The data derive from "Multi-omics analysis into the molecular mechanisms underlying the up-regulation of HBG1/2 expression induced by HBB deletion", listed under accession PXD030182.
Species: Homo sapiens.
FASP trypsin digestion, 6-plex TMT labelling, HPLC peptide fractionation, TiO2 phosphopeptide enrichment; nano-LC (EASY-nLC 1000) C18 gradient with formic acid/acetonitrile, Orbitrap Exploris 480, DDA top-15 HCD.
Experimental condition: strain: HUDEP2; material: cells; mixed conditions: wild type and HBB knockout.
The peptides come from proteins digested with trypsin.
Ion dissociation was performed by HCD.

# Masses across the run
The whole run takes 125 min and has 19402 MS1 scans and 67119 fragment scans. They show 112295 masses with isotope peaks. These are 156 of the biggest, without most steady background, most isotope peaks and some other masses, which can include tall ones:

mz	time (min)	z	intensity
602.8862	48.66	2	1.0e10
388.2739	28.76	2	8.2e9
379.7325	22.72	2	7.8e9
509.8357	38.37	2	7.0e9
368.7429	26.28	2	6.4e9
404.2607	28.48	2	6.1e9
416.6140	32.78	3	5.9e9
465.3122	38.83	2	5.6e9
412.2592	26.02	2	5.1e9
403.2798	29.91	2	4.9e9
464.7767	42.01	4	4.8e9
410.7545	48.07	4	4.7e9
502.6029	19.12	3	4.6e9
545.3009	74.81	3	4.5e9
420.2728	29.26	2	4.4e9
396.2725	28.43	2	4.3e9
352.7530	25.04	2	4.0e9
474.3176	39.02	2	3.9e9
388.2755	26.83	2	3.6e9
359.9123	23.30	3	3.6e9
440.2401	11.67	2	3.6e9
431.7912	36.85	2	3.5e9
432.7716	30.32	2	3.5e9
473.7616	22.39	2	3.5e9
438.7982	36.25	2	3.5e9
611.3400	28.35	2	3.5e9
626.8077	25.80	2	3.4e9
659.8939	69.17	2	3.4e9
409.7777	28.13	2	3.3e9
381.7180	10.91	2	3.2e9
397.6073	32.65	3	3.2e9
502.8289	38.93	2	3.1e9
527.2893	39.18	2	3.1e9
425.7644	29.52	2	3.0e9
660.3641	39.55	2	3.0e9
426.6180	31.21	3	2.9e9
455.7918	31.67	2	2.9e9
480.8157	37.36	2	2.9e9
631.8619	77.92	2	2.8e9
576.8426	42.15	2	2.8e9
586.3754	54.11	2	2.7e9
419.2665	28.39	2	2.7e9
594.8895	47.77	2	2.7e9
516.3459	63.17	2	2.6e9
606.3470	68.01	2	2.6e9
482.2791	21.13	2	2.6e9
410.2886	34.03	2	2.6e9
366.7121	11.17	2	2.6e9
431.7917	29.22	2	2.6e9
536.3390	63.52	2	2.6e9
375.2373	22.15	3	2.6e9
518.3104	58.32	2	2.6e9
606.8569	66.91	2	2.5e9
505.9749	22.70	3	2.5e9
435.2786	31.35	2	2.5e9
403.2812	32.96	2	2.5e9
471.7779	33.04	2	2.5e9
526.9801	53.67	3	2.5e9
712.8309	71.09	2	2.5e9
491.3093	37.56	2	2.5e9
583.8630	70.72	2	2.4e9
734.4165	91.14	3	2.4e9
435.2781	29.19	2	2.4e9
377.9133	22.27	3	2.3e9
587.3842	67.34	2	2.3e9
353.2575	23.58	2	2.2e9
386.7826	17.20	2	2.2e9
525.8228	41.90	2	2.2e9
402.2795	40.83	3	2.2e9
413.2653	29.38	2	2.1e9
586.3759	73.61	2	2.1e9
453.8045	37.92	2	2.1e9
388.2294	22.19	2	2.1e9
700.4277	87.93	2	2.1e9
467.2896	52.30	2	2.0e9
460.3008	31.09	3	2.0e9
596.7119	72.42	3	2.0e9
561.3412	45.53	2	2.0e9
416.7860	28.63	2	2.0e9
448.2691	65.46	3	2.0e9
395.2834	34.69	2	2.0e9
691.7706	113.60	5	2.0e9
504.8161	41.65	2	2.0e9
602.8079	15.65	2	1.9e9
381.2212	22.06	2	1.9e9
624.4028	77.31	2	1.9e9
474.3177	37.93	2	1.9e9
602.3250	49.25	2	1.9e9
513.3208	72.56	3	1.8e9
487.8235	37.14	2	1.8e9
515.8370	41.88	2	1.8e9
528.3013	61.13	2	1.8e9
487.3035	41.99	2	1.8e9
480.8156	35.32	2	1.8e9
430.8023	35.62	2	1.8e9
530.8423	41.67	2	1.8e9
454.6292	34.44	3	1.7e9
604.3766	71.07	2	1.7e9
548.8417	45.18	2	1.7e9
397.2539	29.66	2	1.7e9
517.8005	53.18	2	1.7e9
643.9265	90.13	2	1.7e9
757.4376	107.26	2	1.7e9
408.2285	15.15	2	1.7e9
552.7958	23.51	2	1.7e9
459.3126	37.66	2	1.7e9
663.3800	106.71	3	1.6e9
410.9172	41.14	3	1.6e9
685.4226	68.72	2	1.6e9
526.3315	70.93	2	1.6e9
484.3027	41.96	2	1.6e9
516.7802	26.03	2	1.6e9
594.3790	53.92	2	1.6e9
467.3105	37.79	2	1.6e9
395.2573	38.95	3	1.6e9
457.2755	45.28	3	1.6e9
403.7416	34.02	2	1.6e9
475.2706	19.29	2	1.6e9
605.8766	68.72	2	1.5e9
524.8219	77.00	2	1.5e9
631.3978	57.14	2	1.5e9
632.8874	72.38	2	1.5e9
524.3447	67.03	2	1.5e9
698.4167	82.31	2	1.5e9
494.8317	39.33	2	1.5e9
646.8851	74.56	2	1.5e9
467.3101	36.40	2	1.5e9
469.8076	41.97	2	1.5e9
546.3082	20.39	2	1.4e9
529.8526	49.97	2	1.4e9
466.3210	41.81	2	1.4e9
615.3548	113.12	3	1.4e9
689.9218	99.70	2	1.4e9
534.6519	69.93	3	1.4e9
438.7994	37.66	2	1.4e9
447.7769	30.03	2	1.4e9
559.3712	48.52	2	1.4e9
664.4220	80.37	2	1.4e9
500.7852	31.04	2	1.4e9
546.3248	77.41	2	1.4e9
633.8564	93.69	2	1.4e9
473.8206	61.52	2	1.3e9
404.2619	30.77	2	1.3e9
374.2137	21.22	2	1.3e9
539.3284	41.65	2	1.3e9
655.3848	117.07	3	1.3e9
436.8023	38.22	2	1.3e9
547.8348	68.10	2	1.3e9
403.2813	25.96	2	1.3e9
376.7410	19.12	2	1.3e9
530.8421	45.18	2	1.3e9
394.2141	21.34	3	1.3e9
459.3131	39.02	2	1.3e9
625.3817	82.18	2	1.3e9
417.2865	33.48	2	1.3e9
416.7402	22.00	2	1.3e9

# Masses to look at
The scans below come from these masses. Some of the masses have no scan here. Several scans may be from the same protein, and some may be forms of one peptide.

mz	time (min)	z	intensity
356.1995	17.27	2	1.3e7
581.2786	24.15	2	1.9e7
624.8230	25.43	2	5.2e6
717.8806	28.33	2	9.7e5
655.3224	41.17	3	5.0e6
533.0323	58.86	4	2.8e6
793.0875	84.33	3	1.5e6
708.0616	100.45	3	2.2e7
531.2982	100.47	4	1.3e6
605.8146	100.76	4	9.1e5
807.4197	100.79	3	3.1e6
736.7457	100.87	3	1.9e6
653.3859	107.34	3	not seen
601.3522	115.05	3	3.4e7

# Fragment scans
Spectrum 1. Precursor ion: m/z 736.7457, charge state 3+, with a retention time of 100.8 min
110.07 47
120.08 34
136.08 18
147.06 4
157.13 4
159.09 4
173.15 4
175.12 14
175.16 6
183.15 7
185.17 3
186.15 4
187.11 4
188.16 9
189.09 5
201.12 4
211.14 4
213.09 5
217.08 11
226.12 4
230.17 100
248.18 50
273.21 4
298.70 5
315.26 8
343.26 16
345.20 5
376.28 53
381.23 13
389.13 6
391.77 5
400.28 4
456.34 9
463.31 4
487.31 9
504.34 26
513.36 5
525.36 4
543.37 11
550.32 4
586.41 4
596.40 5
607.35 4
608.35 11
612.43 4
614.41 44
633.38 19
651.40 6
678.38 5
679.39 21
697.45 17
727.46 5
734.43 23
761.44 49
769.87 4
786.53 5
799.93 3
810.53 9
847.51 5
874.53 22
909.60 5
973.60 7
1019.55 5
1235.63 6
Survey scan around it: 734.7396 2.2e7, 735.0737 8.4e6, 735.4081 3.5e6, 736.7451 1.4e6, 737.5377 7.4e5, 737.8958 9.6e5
Assignments:
  376.28 y1 +K[TMT6plex]
  504.34 y2 +Q
  633.38 y3 +E
  734.43 y4 +T
  847.51 y5 +L
  1019.55 y7 +GD
  1235.63 y9 +SE
  343.26 b1 +[TMT6plex]-L
  456.34 b2 +L
  543.37 b3 +S
  614.41 b4 +A
  761.44 b5 +M[Oxidation]
  874.53 b6 +L
  973.60 b7 +V
  487.31 y2-NH3
  525.36 b3-H2O
  596.40 b4-H2O
  697.45 b5-CH4SO
  810.53 b6-CH4SO
  909.60 b7-CH4SO
  315.26 a1
  586.41 a4
  389.13 SEGD internal
  230.17 tag ion
What it could be:
1. [TMT6plex]-LLSAM[Oxidation]LVSEGDLTEQK[TMT6plex] [99%]
Source protein: Sister chromatid cohesion protein PDS5 homolog A (PDS5A, Q29RF7)

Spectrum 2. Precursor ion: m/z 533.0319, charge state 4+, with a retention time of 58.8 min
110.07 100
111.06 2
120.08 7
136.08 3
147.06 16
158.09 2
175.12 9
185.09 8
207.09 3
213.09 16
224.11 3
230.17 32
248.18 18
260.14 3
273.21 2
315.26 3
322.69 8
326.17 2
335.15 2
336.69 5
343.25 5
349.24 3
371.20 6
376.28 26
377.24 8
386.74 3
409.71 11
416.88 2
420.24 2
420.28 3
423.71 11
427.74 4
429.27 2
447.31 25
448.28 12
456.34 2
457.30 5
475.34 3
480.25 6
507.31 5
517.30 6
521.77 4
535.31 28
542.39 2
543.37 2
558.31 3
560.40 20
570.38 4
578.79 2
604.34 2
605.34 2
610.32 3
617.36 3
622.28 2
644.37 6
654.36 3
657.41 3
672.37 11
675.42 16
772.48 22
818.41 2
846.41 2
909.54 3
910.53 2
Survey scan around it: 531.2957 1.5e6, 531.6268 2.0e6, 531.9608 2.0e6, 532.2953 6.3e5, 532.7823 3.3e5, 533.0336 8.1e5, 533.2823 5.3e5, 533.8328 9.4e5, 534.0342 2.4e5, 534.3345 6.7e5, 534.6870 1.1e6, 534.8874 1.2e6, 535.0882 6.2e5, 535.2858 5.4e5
Assignments:
  376.28 y1 +K[+229.1629]
  447.31 y2 +A
  560.40 y3 +L
  675.42 y4 +D
  772.48 y5 +P
  386.74 y5++
  909.54 y6 +H
  377.24 b1 +[+229.1629]-F
  448.28 b2 +A
  535.31 b3 +S
  672.37 b4 +H
  336.69 b4++
  846.41 b5 +C[+71.0371]
  423.71 b5++
  480.25 b6++ +L
  542.39 y3-H2O
  543.37 y3-NH3
  657.41 y4-H2O
  517.30 b3-H2O
  654.36 b4-H2O
  349.24 a1
  420.28 a2
  507.31 a3
  644.37 a4
  818.41 a5
  185.09 PD-CO internal
  213.09 PD internal
  326.17 PDL internal
  110.07 imm(H)
  120.08 imm(F)
  230.17 tag ion
What it could be:
1. [+229.1629]-FASHC[+71.0371]LM[+15.9949]NHPDLAK[+229.1629] [90%]
Source protein: Sister chromatid cohesion protein PDS5 homolog A (PDS5A, Q29RF7) (or a close relative)

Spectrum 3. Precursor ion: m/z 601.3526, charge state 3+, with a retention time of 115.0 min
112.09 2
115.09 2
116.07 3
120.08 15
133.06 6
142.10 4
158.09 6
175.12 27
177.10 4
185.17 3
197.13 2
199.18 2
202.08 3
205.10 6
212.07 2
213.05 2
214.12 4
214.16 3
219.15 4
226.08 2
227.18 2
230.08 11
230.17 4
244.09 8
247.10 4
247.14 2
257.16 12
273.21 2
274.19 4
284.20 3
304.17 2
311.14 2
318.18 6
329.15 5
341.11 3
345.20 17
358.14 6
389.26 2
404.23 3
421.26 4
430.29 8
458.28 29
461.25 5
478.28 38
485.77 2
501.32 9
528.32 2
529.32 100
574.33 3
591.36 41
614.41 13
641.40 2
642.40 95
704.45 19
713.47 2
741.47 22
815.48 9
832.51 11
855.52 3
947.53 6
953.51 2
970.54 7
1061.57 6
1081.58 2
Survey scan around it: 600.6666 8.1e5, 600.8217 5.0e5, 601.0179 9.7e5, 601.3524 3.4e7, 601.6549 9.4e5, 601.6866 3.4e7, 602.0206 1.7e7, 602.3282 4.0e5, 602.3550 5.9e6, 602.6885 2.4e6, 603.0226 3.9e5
Assignments:
  175.12 y1 +R
  274.19 y2 +V
  421.26 y3 +F
  478.28 y4 +G
  591.36 y5 +L
  704.45 y6 +L
  832.51 y7 +Q
  947.53 y8 +D
  1061.57 y9 +N
  345.20 b1 +[TMT6plex]-D
  458.28 b2 +L
  529.32 b3 +A
  642.40 b4 +L
  741.47 b5 +V
  855.52 b6 +N
  970.54 b7 +D
  158.09 y1-NH3
  257.16 y2-NH3
  404.23 y3-NH3
  461.25 y4-NH3
  574.33 y5-NH3
  815.48 y7-NH3
  953.51 b7-NH3
  1081.58 b8-NH3
  430.29 a2
  501.32 a3
  614.41 a4
  713.47 a5
  177.10 GF-CO internal
  199.18 LL-CO internal
  202.08 ND-CO internal
  205.10 GF internal
  214.12 VN internal
  219.15 FV-CO internal
  227.18 LL internal
  230.08 ND internal
  244.09 DQ internal
  247.14 FV internal
  284.20 ALV internal
  304.17 GFV internal
  318.18 LGF internal
  329.15 VND internal
  358.14 NDQ internal
  112.09 imm(R-NH3)
  120.08 imm(F)
  230.17 tag ion
What it could be:
1. [TMT6plex]-DLALVNDQLLGFVR [99%]
Source protein: Sister chromatid cohesion protein PDS5 homolog A (PDS5A, Q29RF7)

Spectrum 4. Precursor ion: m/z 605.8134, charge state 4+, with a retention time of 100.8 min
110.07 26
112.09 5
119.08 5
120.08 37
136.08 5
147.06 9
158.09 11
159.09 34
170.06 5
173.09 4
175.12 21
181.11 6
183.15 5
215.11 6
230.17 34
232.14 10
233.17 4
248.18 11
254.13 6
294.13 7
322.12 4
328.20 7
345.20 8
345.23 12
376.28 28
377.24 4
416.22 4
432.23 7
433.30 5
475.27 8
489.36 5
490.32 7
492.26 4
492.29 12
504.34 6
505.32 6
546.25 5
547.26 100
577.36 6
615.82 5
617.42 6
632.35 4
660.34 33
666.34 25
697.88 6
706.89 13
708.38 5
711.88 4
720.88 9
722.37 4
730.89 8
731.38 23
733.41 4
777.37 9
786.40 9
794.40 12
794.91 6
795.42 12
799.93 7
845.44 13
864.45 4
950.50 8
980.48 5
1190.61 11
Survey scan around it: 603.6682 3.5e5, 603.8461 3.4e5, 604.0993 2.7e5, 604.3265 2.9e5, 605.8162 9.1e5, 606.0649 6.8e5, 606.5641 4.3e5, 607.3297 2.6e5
Assignments:
  175.12 y1 +R
  232.14 y2 +G
  345.23 y3 +L
  492.29 y4 +F
  666.34 y5 +C[+71.0371]
  794.40 y6 +Q
  980.48 y7 +W
  1190.61 y9 +PL
  730.89 y11++ +NR
  794.91 y12++ +Q
  845.44 y13++ +T
  345.20 b1 +[+229.1629]-D
  432.23 b2 +S
  547.26 b3 +D
  660.34 b4 +L
  731.38 b5 +A
  615.82 b9++
  720.88 b11++ +PL
  158.09 y1-NH3
  215.11 y2-NH3
  328.20 y3-NH3
  475.27 y4-NH3
  777.37 y6-NH3
  722.37 y11-NH3++
  786.40 y12-NH3++
  711.88 b11-H2O++
  632.35 a4
  173.09 AT internal
  294.13 C[+71.0371]F-CO internal
  322.12 C[+71.0371]F internal
  112.09 imm(R-NH3)
  120.08 imm(F)
  159.09 imm(W)
  230.17 tag ion
What it could be:
1. [+229.1629]-DSDLATQNRPLWQC[+71.0371]FLGR [90%]
Source protein: Sister chromatid cohesion protein PDS5 homolog A (PDS5A, Q29RF7)

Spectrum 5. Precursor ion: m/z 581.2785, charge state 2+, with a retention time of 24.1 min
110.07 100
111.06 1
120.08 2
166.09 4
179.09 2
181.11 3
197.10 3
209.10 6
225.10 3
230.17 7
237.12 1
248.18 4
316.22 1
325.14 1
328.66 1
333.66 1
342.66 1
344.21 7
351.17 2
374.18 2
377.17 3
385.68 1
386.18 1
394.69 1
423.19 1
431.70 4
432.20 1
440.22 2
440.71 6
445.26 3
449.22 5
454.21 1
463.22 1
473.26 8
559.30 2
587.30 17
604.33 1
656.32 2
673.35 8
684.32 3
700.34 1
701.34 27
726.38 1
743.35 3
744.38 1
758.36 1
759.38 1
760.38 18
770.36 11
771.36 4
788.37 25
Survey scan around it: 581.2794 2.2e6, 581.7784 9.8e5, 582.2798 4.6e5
Assignments:
  166.09 y1 +F
  237.12 y2 +A
  374.18 y3 +H
  344.21 b1 +[TMT6plex]-N
  473.26 b2 +E
  587.30 b3 +N
  701.34 b4 +N
  788.37 b5 +S
  463.22 b6++ +H
  684.32 b4-NH3
  770.36 b5-H2O
  454.21 b6-H2O++
  316.22 a1
  445.26 a2
  559.30 a3
  673.35 a4
  760.38 a5
  181.11 HA-CO internal
  197.10 SH-CO internal
  209.10 HA internal
  225.10 SH internal
  110.07 imm(H)
  120.08 imm(F)
  230.17 tag ion
What it could be:
1. [TMT6plex]-NENNSHAF [99%]
Source protein: Sister chromatid cohesion protein PDS5 homolog A (PDS5A, Q29RF7) (or a close relative)

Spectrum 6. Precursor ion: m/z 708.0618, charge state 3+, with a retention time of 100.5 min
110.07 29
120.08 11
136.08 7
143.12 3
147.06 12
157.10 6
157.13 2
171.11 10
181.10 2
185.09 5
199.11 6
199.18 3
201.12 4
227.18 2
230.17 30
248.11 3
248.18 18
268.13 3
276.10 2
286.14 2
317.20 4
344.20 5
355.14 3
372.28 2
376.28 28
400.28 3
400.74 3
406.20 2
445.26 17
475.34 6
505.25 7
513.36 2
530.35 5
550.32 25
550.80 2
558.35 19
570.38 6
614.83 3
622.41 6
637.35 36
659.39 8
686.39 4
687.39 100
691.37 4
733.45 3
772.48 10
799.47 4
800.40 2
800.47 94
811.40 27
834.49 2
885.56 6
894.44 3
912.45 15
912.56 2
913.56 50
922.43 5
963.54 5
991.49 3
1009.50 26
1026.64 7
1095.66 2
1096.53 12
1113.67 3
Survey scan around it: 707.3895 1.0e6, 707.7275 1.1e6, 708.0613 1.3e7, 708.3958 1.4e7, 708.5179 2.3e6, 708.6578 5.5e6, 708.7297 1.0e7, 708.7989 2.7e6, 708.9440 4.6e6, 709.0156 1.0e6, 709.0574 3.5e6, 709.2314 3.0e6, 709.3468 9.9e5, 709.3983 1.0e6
Assignments:
  376.28 y1 +K[+229.1629]
  550.32 y2 +C[+71.0371]
  637.35 y3 +S
  811.40 y4 +C[+71.0371]
  406.20 y4++
  912.45 y5 +T
  1009.50 y6 +P
  505.25 y6++
  1096.53 y7 +S
  317.20 b1 +[+229.1629]-S
  445.26 b2 +Q
  558.35 b3 +L
  687.39 b4 +E
  800.47 b5 +L
  913.56 b6 +L
  1026.64 b7 +I
  1113.67 b8 +S
  894.44 y5-H2O
  991.49 y6-H2O
  1095.66 b8-H2O
  530.35 a3
  659.39 a4
  772.48 a5
  885.56 a6
  157.10 SP-CO internal
  171.11 PT-CO internal
  181.10 PT-H2O internal
  185.09 SP internal
  199.11 PT internal
  199.18 LL-CO internal
  201.12 IS internal
  227.18 LL internal
  248.11 TC[+71.0371]-CO internal
  268.13 SPT-H2O internal
  276.10 TC[+71.0371] internal
  286.14 SPT internal
  230.17 tag ion
What it could be:
1. [+229.1629]-SQLELLISPTC[+71.0371]SC[+71.0371]K[+229.1629] [90%]
Source protein: Sister chromatid cohesion protein PDS5 homolog A (PDS5A, Q29RF7)

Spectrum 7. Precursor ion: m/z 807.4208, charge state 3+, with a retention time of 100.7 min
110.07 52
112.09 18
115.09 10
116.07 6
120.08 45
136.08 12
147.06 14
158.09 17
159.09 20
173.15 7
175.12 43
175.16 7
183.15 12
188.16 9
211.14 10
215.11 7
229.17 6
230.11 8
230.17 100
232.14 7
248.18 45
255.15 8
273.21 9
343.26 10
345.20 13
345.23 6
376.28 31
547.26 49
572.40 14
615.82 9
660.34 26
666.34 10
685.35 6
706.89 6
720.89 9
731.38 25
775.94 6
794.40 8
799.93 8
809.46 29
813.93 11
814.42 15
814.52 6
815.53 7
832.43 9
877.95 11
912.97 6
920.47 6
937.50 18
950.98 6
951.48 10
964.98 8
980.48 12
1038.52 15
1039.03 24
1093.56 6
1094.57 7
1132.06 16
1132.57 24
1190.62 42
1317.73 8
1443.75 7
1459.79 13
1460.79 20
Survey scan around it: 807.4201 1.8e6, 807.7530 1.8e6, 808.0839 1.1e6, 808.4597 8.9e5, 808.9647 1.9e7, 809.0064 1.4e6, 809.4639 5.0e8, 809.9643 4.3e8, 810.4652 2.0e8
The same neutral mass as scan 4, in a different charge state and at about the same time. Shared peaks include scan 4's b11++, y1, y2, y3, y5, y6, y7 and y9.
Assignments:
  175.12 y1 +R
  232.14 y2 +G
  345.23 y3 +L
  666.34 y5 +C[+71.0371]F
  794.40 y6 +Q
  980.48 y7 +W
  1093.56 y8 +L
  1190.62 y9 +P
  937.50 y15++
  345.20 b1 +[+229.1629]-D
  547.26 b3 +SD
  660.34 b4 +L
  731.38 b5 +A
  832.43 b6 +T
  615.82 b9++ +QNR
  720.89 b11++ +PL
  813.93 b12++ +W
  877.95 b13++ +Q
  964.98 b14++ +C[+71.0371]
  1038.52 b15++ +F
  158.09 y1-NH3
  215.11 y2-NH3
  1443.75 y11-NH3
  183.15 PL-CO internal
  211.14 PL internal
  230.11 TQ internal
  112.09 imm(R-NH3)
  120.08 imm(F)
  159.09 imm(W)
  230.17 tag ion
  814.42 b12++ 13C
  1039.03 b15++ 13C
  1094.57 y8 13C
What it could be:
1. [+229.1629]-DSDLATQNRPLWQC[+71.0371]FLGR [90%]
Source protein: Sister chromatid cohesion protein PDS5 homolog A (PDS5A, Q29RF7)

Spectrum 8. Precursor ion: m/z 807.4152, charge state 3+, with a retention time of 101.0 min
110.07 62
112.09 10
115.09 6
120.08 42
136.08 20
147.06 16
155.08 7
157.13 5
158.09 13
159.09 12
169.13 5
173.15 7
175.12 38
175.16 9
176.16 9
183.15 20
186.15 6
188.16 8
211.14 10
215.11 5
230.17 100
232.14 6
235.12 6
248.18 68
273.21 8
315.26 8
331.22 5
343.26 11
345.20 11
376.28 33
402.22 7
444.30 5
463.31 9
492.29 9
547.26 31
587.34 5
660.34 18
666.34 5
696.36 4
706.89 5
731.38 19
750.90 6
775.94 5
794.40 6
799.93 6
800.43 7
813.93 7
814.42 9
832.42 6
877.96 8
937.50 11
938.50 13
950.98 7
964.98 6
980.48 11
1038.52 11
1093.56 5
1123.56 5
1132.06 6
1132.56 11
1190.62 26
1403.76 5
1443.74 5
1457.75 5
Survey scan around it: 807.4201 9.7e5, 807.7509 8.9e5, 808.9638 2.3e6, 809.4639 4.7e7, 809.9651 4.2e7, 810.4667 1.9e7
Same neutral mass as scan 4, at another charge and at about the same time. Recurring here: that scan's b5, y1, y2, y4, y5, y6, y7 and y9.
Assignments:
  175.12 y1 +R
  232.14 y2 +G
  492.29 y4 +FL
  666.34 y5 +C[+71.0371]
  794.40 y6 +Q
  980.48 y7 +W
  1093.56 y8 +L
  1190.62 y9 +P
  937.50 y15++
  345.20 b1 +[+229.1629]-D
  547.26 b3 +SD
  660.34 b4 +L
  731.38 b5 +A
  832.42 b6 +T
  813.93 b12++
  877.96 b13++ +Q
  964.98 b14++ +C[+71.0371]
  1038.52 b15++ +F
  158.09 y1-NH3
  215.11 y2-NH3
  1443.74 y11-NH3
  814.42 b6-H2O
  112.09 imm(R-NH3)
  120.08 imm(F)
  159.09 imm(W)
  230.17 tag ion
What it could be:
1. [+229.1629]-DSDLATQNRPLWQC[+71.0371]FLGR [90%]
Source protein: Sister chromatid cohesion protein PDS5 homolog A (PDS5A, Q29RF7)

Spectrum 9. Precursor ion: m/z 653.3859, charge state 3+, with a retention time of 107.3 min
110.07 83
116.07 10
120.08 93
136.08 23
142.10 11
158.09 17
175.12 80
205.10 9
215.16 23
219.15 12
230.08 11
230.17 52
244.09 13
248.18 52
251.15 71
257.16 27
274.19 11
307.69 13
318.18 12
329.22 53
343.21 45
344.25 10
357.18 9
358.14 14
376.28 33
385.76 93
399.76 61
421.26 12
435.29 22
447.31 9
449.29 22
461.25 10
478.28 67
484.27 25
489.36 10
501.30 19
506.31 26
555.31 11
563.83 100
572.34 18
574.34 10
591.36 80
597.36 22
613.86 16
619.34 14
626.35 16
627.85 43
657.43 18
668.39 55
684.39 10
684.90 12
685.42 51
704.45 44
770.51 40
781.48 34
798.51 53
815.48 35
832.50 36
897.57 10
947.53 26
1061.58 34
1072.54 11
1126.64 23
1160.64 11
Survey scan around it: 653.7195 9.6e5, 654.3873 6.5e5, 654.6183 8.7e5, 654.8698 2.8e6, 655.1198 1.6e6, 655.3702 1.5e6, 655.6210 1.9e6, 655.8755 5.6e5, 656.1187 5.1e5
Compared with scan 3, the neutral mass is about 156.10 Da heavier. Recurring here: scan 3's y2, y3, y4, y5, y6, y7, y8 and y9. Moved by the same mass: scan 3's b1 to 501.30 (b2 here), b3 to 685.42 (b4 here), b4 to 798.51 (b5 here), b5 to 897.57 (b6 here), b7 to 1126.64 (b8 here).
Assignments:
  175.12 y1 +R
  274.19 y2 +V
  421.26 y3 +F
  478.28 y4 +G
  591.36 y5 +L
  704.45 y6 +L
  832.50 y7 +Q
  947.53 y8 +D
  1061.58 y9 +N
  1160.64 y10 +V
  501.30 b2 +[TMT6plex]-RD
  251.15 b2++
  307.69 b3++ +L
  685.42 b4 +A
  343.21 b4++
  798.51 b5 +L
  399.76 b5++
  897.57 b6 +V
  449.29 b6++
  506.31 b7++ +N
  1126.64 b8 +D
  563.83 b8++
  627.85 b9++ +Q
  684.39 b10++ +L
  158.09 y1-NH3
  257.16 y2-NH3
  461.25 y4-NH3
  574.34 y5-NH3
  815.48 y7-NH3
  484.27 b2-NH3
  597.36 b3-NH3
  668.39 b4-NH3
  781.48 b5-NH3
  555.31 b8-NH3++
  619.34 b9-NH3++
  657.43 a4
  770.51 a5
  205.10 GF internal
  230.08 ND internal
  244.09 DQ internal
  318.18 LGF internal
  357.18 DQL internal
  358.14 NDQ internal
  120.08 imm(F)
  230.17 tag ion
  684.90 b10++ 13C
What it could be:
1. [TMT6plex]-RDLALVNDQLLGFVR [99%]
Source protein: Sister chromatid cohesion protein PDS5 homolog A (PDS5A, Q29RF7)

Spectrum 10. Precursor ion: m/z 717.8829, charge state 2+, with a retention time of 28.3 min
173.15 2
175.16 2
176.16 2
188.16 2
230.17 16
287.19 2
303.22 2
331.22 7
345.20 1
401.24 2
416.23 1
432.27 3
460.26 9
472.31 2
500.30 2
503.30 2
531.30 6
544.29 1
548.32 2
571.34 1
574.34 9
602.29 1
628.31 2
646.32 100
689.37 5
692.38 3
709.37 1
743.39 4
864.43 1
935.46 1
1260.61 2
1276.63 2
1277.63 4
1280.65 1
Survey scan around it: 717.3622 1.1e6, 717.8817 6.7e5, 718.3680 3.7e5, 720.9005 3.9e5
Assignments:
  345.20 b1 +[TMT6plex]-D
  416.23 b2 +A
  544.29 b3 +Q
  574.34 y3-H2O
  689.37 y4-H2O
  709.37 precursor-NH3++
  230.17 tag ion
What it could be:
1. [TMT6plex]-DAQSPDESK[TMT6plex] [50%]
Source protein: Sister chromatid cohesion protein PDS5 homolog A (PDS5A, Q29RF7), if the peptide is right

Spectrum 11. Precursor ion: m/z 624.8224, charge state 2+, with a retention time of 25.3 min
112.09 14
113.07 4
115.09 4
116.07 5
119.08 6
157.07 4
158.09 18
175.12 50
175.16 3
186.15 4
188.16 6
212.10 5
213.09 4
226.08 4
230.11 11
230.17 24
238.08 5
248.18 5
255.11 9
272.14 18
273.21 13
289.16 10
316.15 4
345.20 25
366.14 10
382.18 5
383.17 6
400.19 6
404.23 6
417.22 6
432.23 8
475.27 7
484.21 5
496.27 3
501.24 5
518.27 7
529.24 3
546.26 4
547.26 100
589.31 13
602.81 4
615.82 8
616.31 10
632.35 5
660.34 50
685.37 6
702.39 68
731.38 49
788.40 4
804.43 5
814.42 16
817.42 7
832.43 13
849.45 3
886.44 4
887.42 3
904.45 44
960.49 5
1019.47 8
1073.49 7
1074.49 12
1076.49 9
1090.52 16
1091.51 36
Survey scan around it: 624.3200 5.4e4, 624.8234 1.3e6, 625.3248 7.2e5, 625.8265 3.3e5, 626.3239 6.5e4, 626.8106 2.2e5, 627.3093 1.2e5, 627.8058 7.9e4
Compared with scan 8, the neutral mass is about 1171.59 Da lighter. The peaks in common include that scan's b1, b3, b4, b5, b6 and y1.
Assignments:
  175.12 y1 +R
  289.16 y2 +N
  417.22 y3 +Q
  518.27 y4 +T
  589.31 y5 +A
  702.39 y6 +L
  817.42 y7 +D
  904.45 y8 +S
  345.20 b1 +[TMT6plex]-D
  432.23 b2 +S
  547.26 b3 +D
  660.34 b4 +L
  731.38 b5 +A
  832.43 b6 +T
  960.49 b7 +Q
  158.09 y1-NH3
  272.14 y2-NH3
  400.19 y3-NH3
  501.24 y4-NH3
  685.37 y6-NH3
  886.44 y8-H2O
  887.42 y8-NH3
  529.24 b3-H2O
  814.42 b6-H2O
  404.23 a2
  632.35 a4
  804.43 a6
  615.82 precursor-H2O++
  616.31 precursor-NH3++
  212.10 TQ-H2O internal
  230.11 TQ internal
  316.15 SDL internal
  112.09 imm(R-NH3)
  230.17 tag ion
What it could be:
1. [TMT6plex]-DSDLATQNR [99%]
Source protein: Sister chromatid cohesion protein PDS5 homolog A (PDS5A, Q29RF7)

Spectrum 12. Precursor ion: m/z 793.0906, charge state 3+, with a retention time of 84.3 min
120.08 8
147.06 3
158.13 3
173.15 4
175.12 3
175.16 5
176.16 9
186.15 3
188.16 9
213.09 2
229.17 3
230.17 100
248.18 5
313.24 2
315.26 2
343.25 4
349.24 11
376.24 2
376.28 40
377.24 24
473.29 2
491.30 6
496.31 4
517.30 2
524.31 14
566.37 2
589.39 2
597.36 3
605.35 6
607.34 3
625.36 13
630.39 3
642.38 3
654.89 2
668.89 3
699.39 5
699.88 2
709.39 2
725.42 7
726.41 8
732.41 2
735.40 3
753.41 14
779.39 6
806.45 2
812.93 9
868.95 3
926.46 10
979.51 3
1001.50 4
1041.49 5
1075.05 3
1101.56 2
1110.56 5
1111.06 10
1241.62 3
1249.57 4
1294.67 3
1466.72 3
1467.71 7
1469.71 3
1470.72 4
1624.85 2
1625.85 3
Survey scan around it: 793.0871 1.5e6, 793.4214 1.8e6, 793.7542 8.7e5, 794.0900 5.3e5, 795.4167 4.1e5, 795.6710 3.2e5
Assignments:
  376.28 y1 +K[+229.1629]
  491.30 y2 +D
  605.35 y3 +N
  779.39 y4 +C[+71.0371]
  926.46 y5 +F
  1041.49 y6 +D
  699.88 y7++ +K[+229.1629]
  1624.85 y9 +PE
  812.93 y9++
  377.24 b1 +[+229.1629]-F
  524.31 b2 +F
  625.36 b3 +T
  753.41 b4 +Q
  979.51 b6 +PE
  668.89 b7++ +K[+229.1629]
  726.41 b8++ +D
  1001.50 b12++
  473.29 y2-H2O
  607.34 b3-H2O
  735.40 b4-H2O
  349.24 a1
  496.31 a2
  597.36 a3
  725.42 a4
  699.39 PEK[+229.1629]D internal
  120.08 imm(F)
  230.17 tag ion
  1625.85 y9 13C
What it could be:
1. [+229.1629]-FFTQPEK[+229.1629]DFC[+71.0371]NDK[+229.1629] [90%]
Source protein: Sister chromatid cohesion protein PDS5 homolog A (PDS5A, Q29RF7)

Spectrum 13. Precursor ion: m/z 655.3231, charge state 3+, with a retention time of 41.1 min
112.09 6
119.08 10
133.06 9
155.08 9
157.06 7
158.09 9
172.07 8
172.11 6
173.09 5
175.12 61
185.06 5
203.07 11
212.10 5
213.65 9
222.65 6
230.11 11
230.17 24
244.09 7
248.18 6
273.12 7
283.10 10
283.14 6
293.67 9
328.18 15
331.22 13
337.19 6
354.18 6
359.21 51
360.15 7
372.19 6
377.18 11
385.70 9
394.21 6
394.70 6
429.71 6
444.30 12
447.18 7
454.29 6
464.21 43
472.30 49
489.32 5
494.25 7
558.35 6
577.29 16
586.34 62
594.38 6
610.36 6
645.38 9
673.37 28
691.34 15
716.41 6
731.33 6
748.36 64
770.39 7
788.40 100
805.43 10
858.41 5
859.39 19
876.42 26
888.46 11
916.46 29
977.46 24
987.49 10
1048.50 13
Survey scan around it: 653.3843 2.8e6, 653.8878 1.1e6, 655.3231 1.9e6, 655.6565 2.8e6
Assignments:
  175.12 y1 +R
  377.18 y3 +SD
  464.21 y4 +S
  577.29 y5 +I
  691.34 y6 +N
  748.36 y7 +G
  876.42 y8 +Q
  977.46 y9 +T
  1048.50 y10 +A
  359.21 b1 +[TMT6plex]-E
  472.30 b2 +I
  586.34 b3 +N
  673.37 b4 +S
  788.40 b5 +D
  916.46 b6 +Q
  987.49 b7 +A
  158.09 y1-NH3
  273.12 y2-NH3
  360.15 y3-NH3
  447.18 y4-NH3
  731.33 y7-NH3
  858.41 y8-H2O
  859.39 y8-NH3
  429.71 y8-H2O++
  454.29 b2-H2O
  770.39 b5-H2O
  331.22 a1
  444.30 a2
  558.35 a3
  645.38 a4
  888.46 a6
  155.08 AT-H2O internal
  172.07 GN internal
  173.09 AT internal
  185.06 SD-H2O internal
  203.07 SD internal
  212.10 TQ-H2O internal
  230.11 TQ internal
  244.09 DQ internal
  112.09 imm(R-NH3)
  230.17 tag ion
What it could be:
1. [TMT6plex]-EINSDQATQGNISSDR [99%]
Source protein: Sister chromatid cohesion protein PDS5 homolog A (PDS5A, Q29RF7)

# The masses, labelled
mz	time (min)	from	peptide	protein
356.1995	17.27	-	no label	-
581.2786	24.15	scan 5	[TMT6plex]-NENNSHAF	PDS5A (or a close relative)
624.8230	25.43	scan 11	[TMT6plex]-DSDLATQNR	PDS5A
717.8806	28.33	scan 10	[TMT6plex]-DAQSPDESK[TMT6plex] (uncertain)	PDS5A, if the peptide is right
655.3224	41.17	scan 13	[TMT6plex]-EINSDQATQGNISSDR	PDS5A
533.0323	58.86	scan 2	[+229.1629]-FASHC[+71.0371]LM[+15.9949]NHPDLAK[+229.1629]	PDS5A (or a close relative)
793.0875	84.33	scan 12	[+229.1629]-FFTQPEK[+229.1629]DFC[+71.0371]NDK[+229.1629]	PDS5A
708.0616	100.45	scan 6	[+229.1629]-SQLELLISPTC[+71.0371]SC[+71.0371]K[+229.1629]	PDS5A
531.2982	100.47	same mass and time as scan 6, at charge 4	[+229.1629]-SQLELLISPTC[+71.0371]SC[+71.0371]K[+229.1629]	PDS5A
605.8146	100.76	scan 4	[+229.1629]-DSDLATQNRPLWQC[+71.0371]FLGR	PDS5A
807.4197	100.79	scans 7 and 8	[+229.1629]-DSDLATQNRPLWQC[+71.0371]FLGR	PDS5A
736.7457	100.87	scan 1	[TMT6plex]-LLSAM[Oxidation]LVSEGDLTEQK[TMT6plex]	PDS5A
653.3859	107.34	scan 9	[TMT6plex]-RDLALVNDQLLGFVR	PDS5A
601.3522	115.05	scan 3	[TMT6plex]-DLALVNDQLLGFVR	PDS5A

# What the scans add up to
- Scans 1, 2, 3, 4, 5, 6, 7, 8, 9, 11, 12 and 13: 10 peptides of Sister chromatid cohesion protein PDS5 homolog A (PDS5A, Q29RF7). These scans cover residues 314-331, 346-359, 390-404, 571-584, 863-878, 1042-1049, 1107-1119 and 1220-1235 of its 1337 residues. 2 of the peptides could also come from a close relative. Scan 10 may belong here too.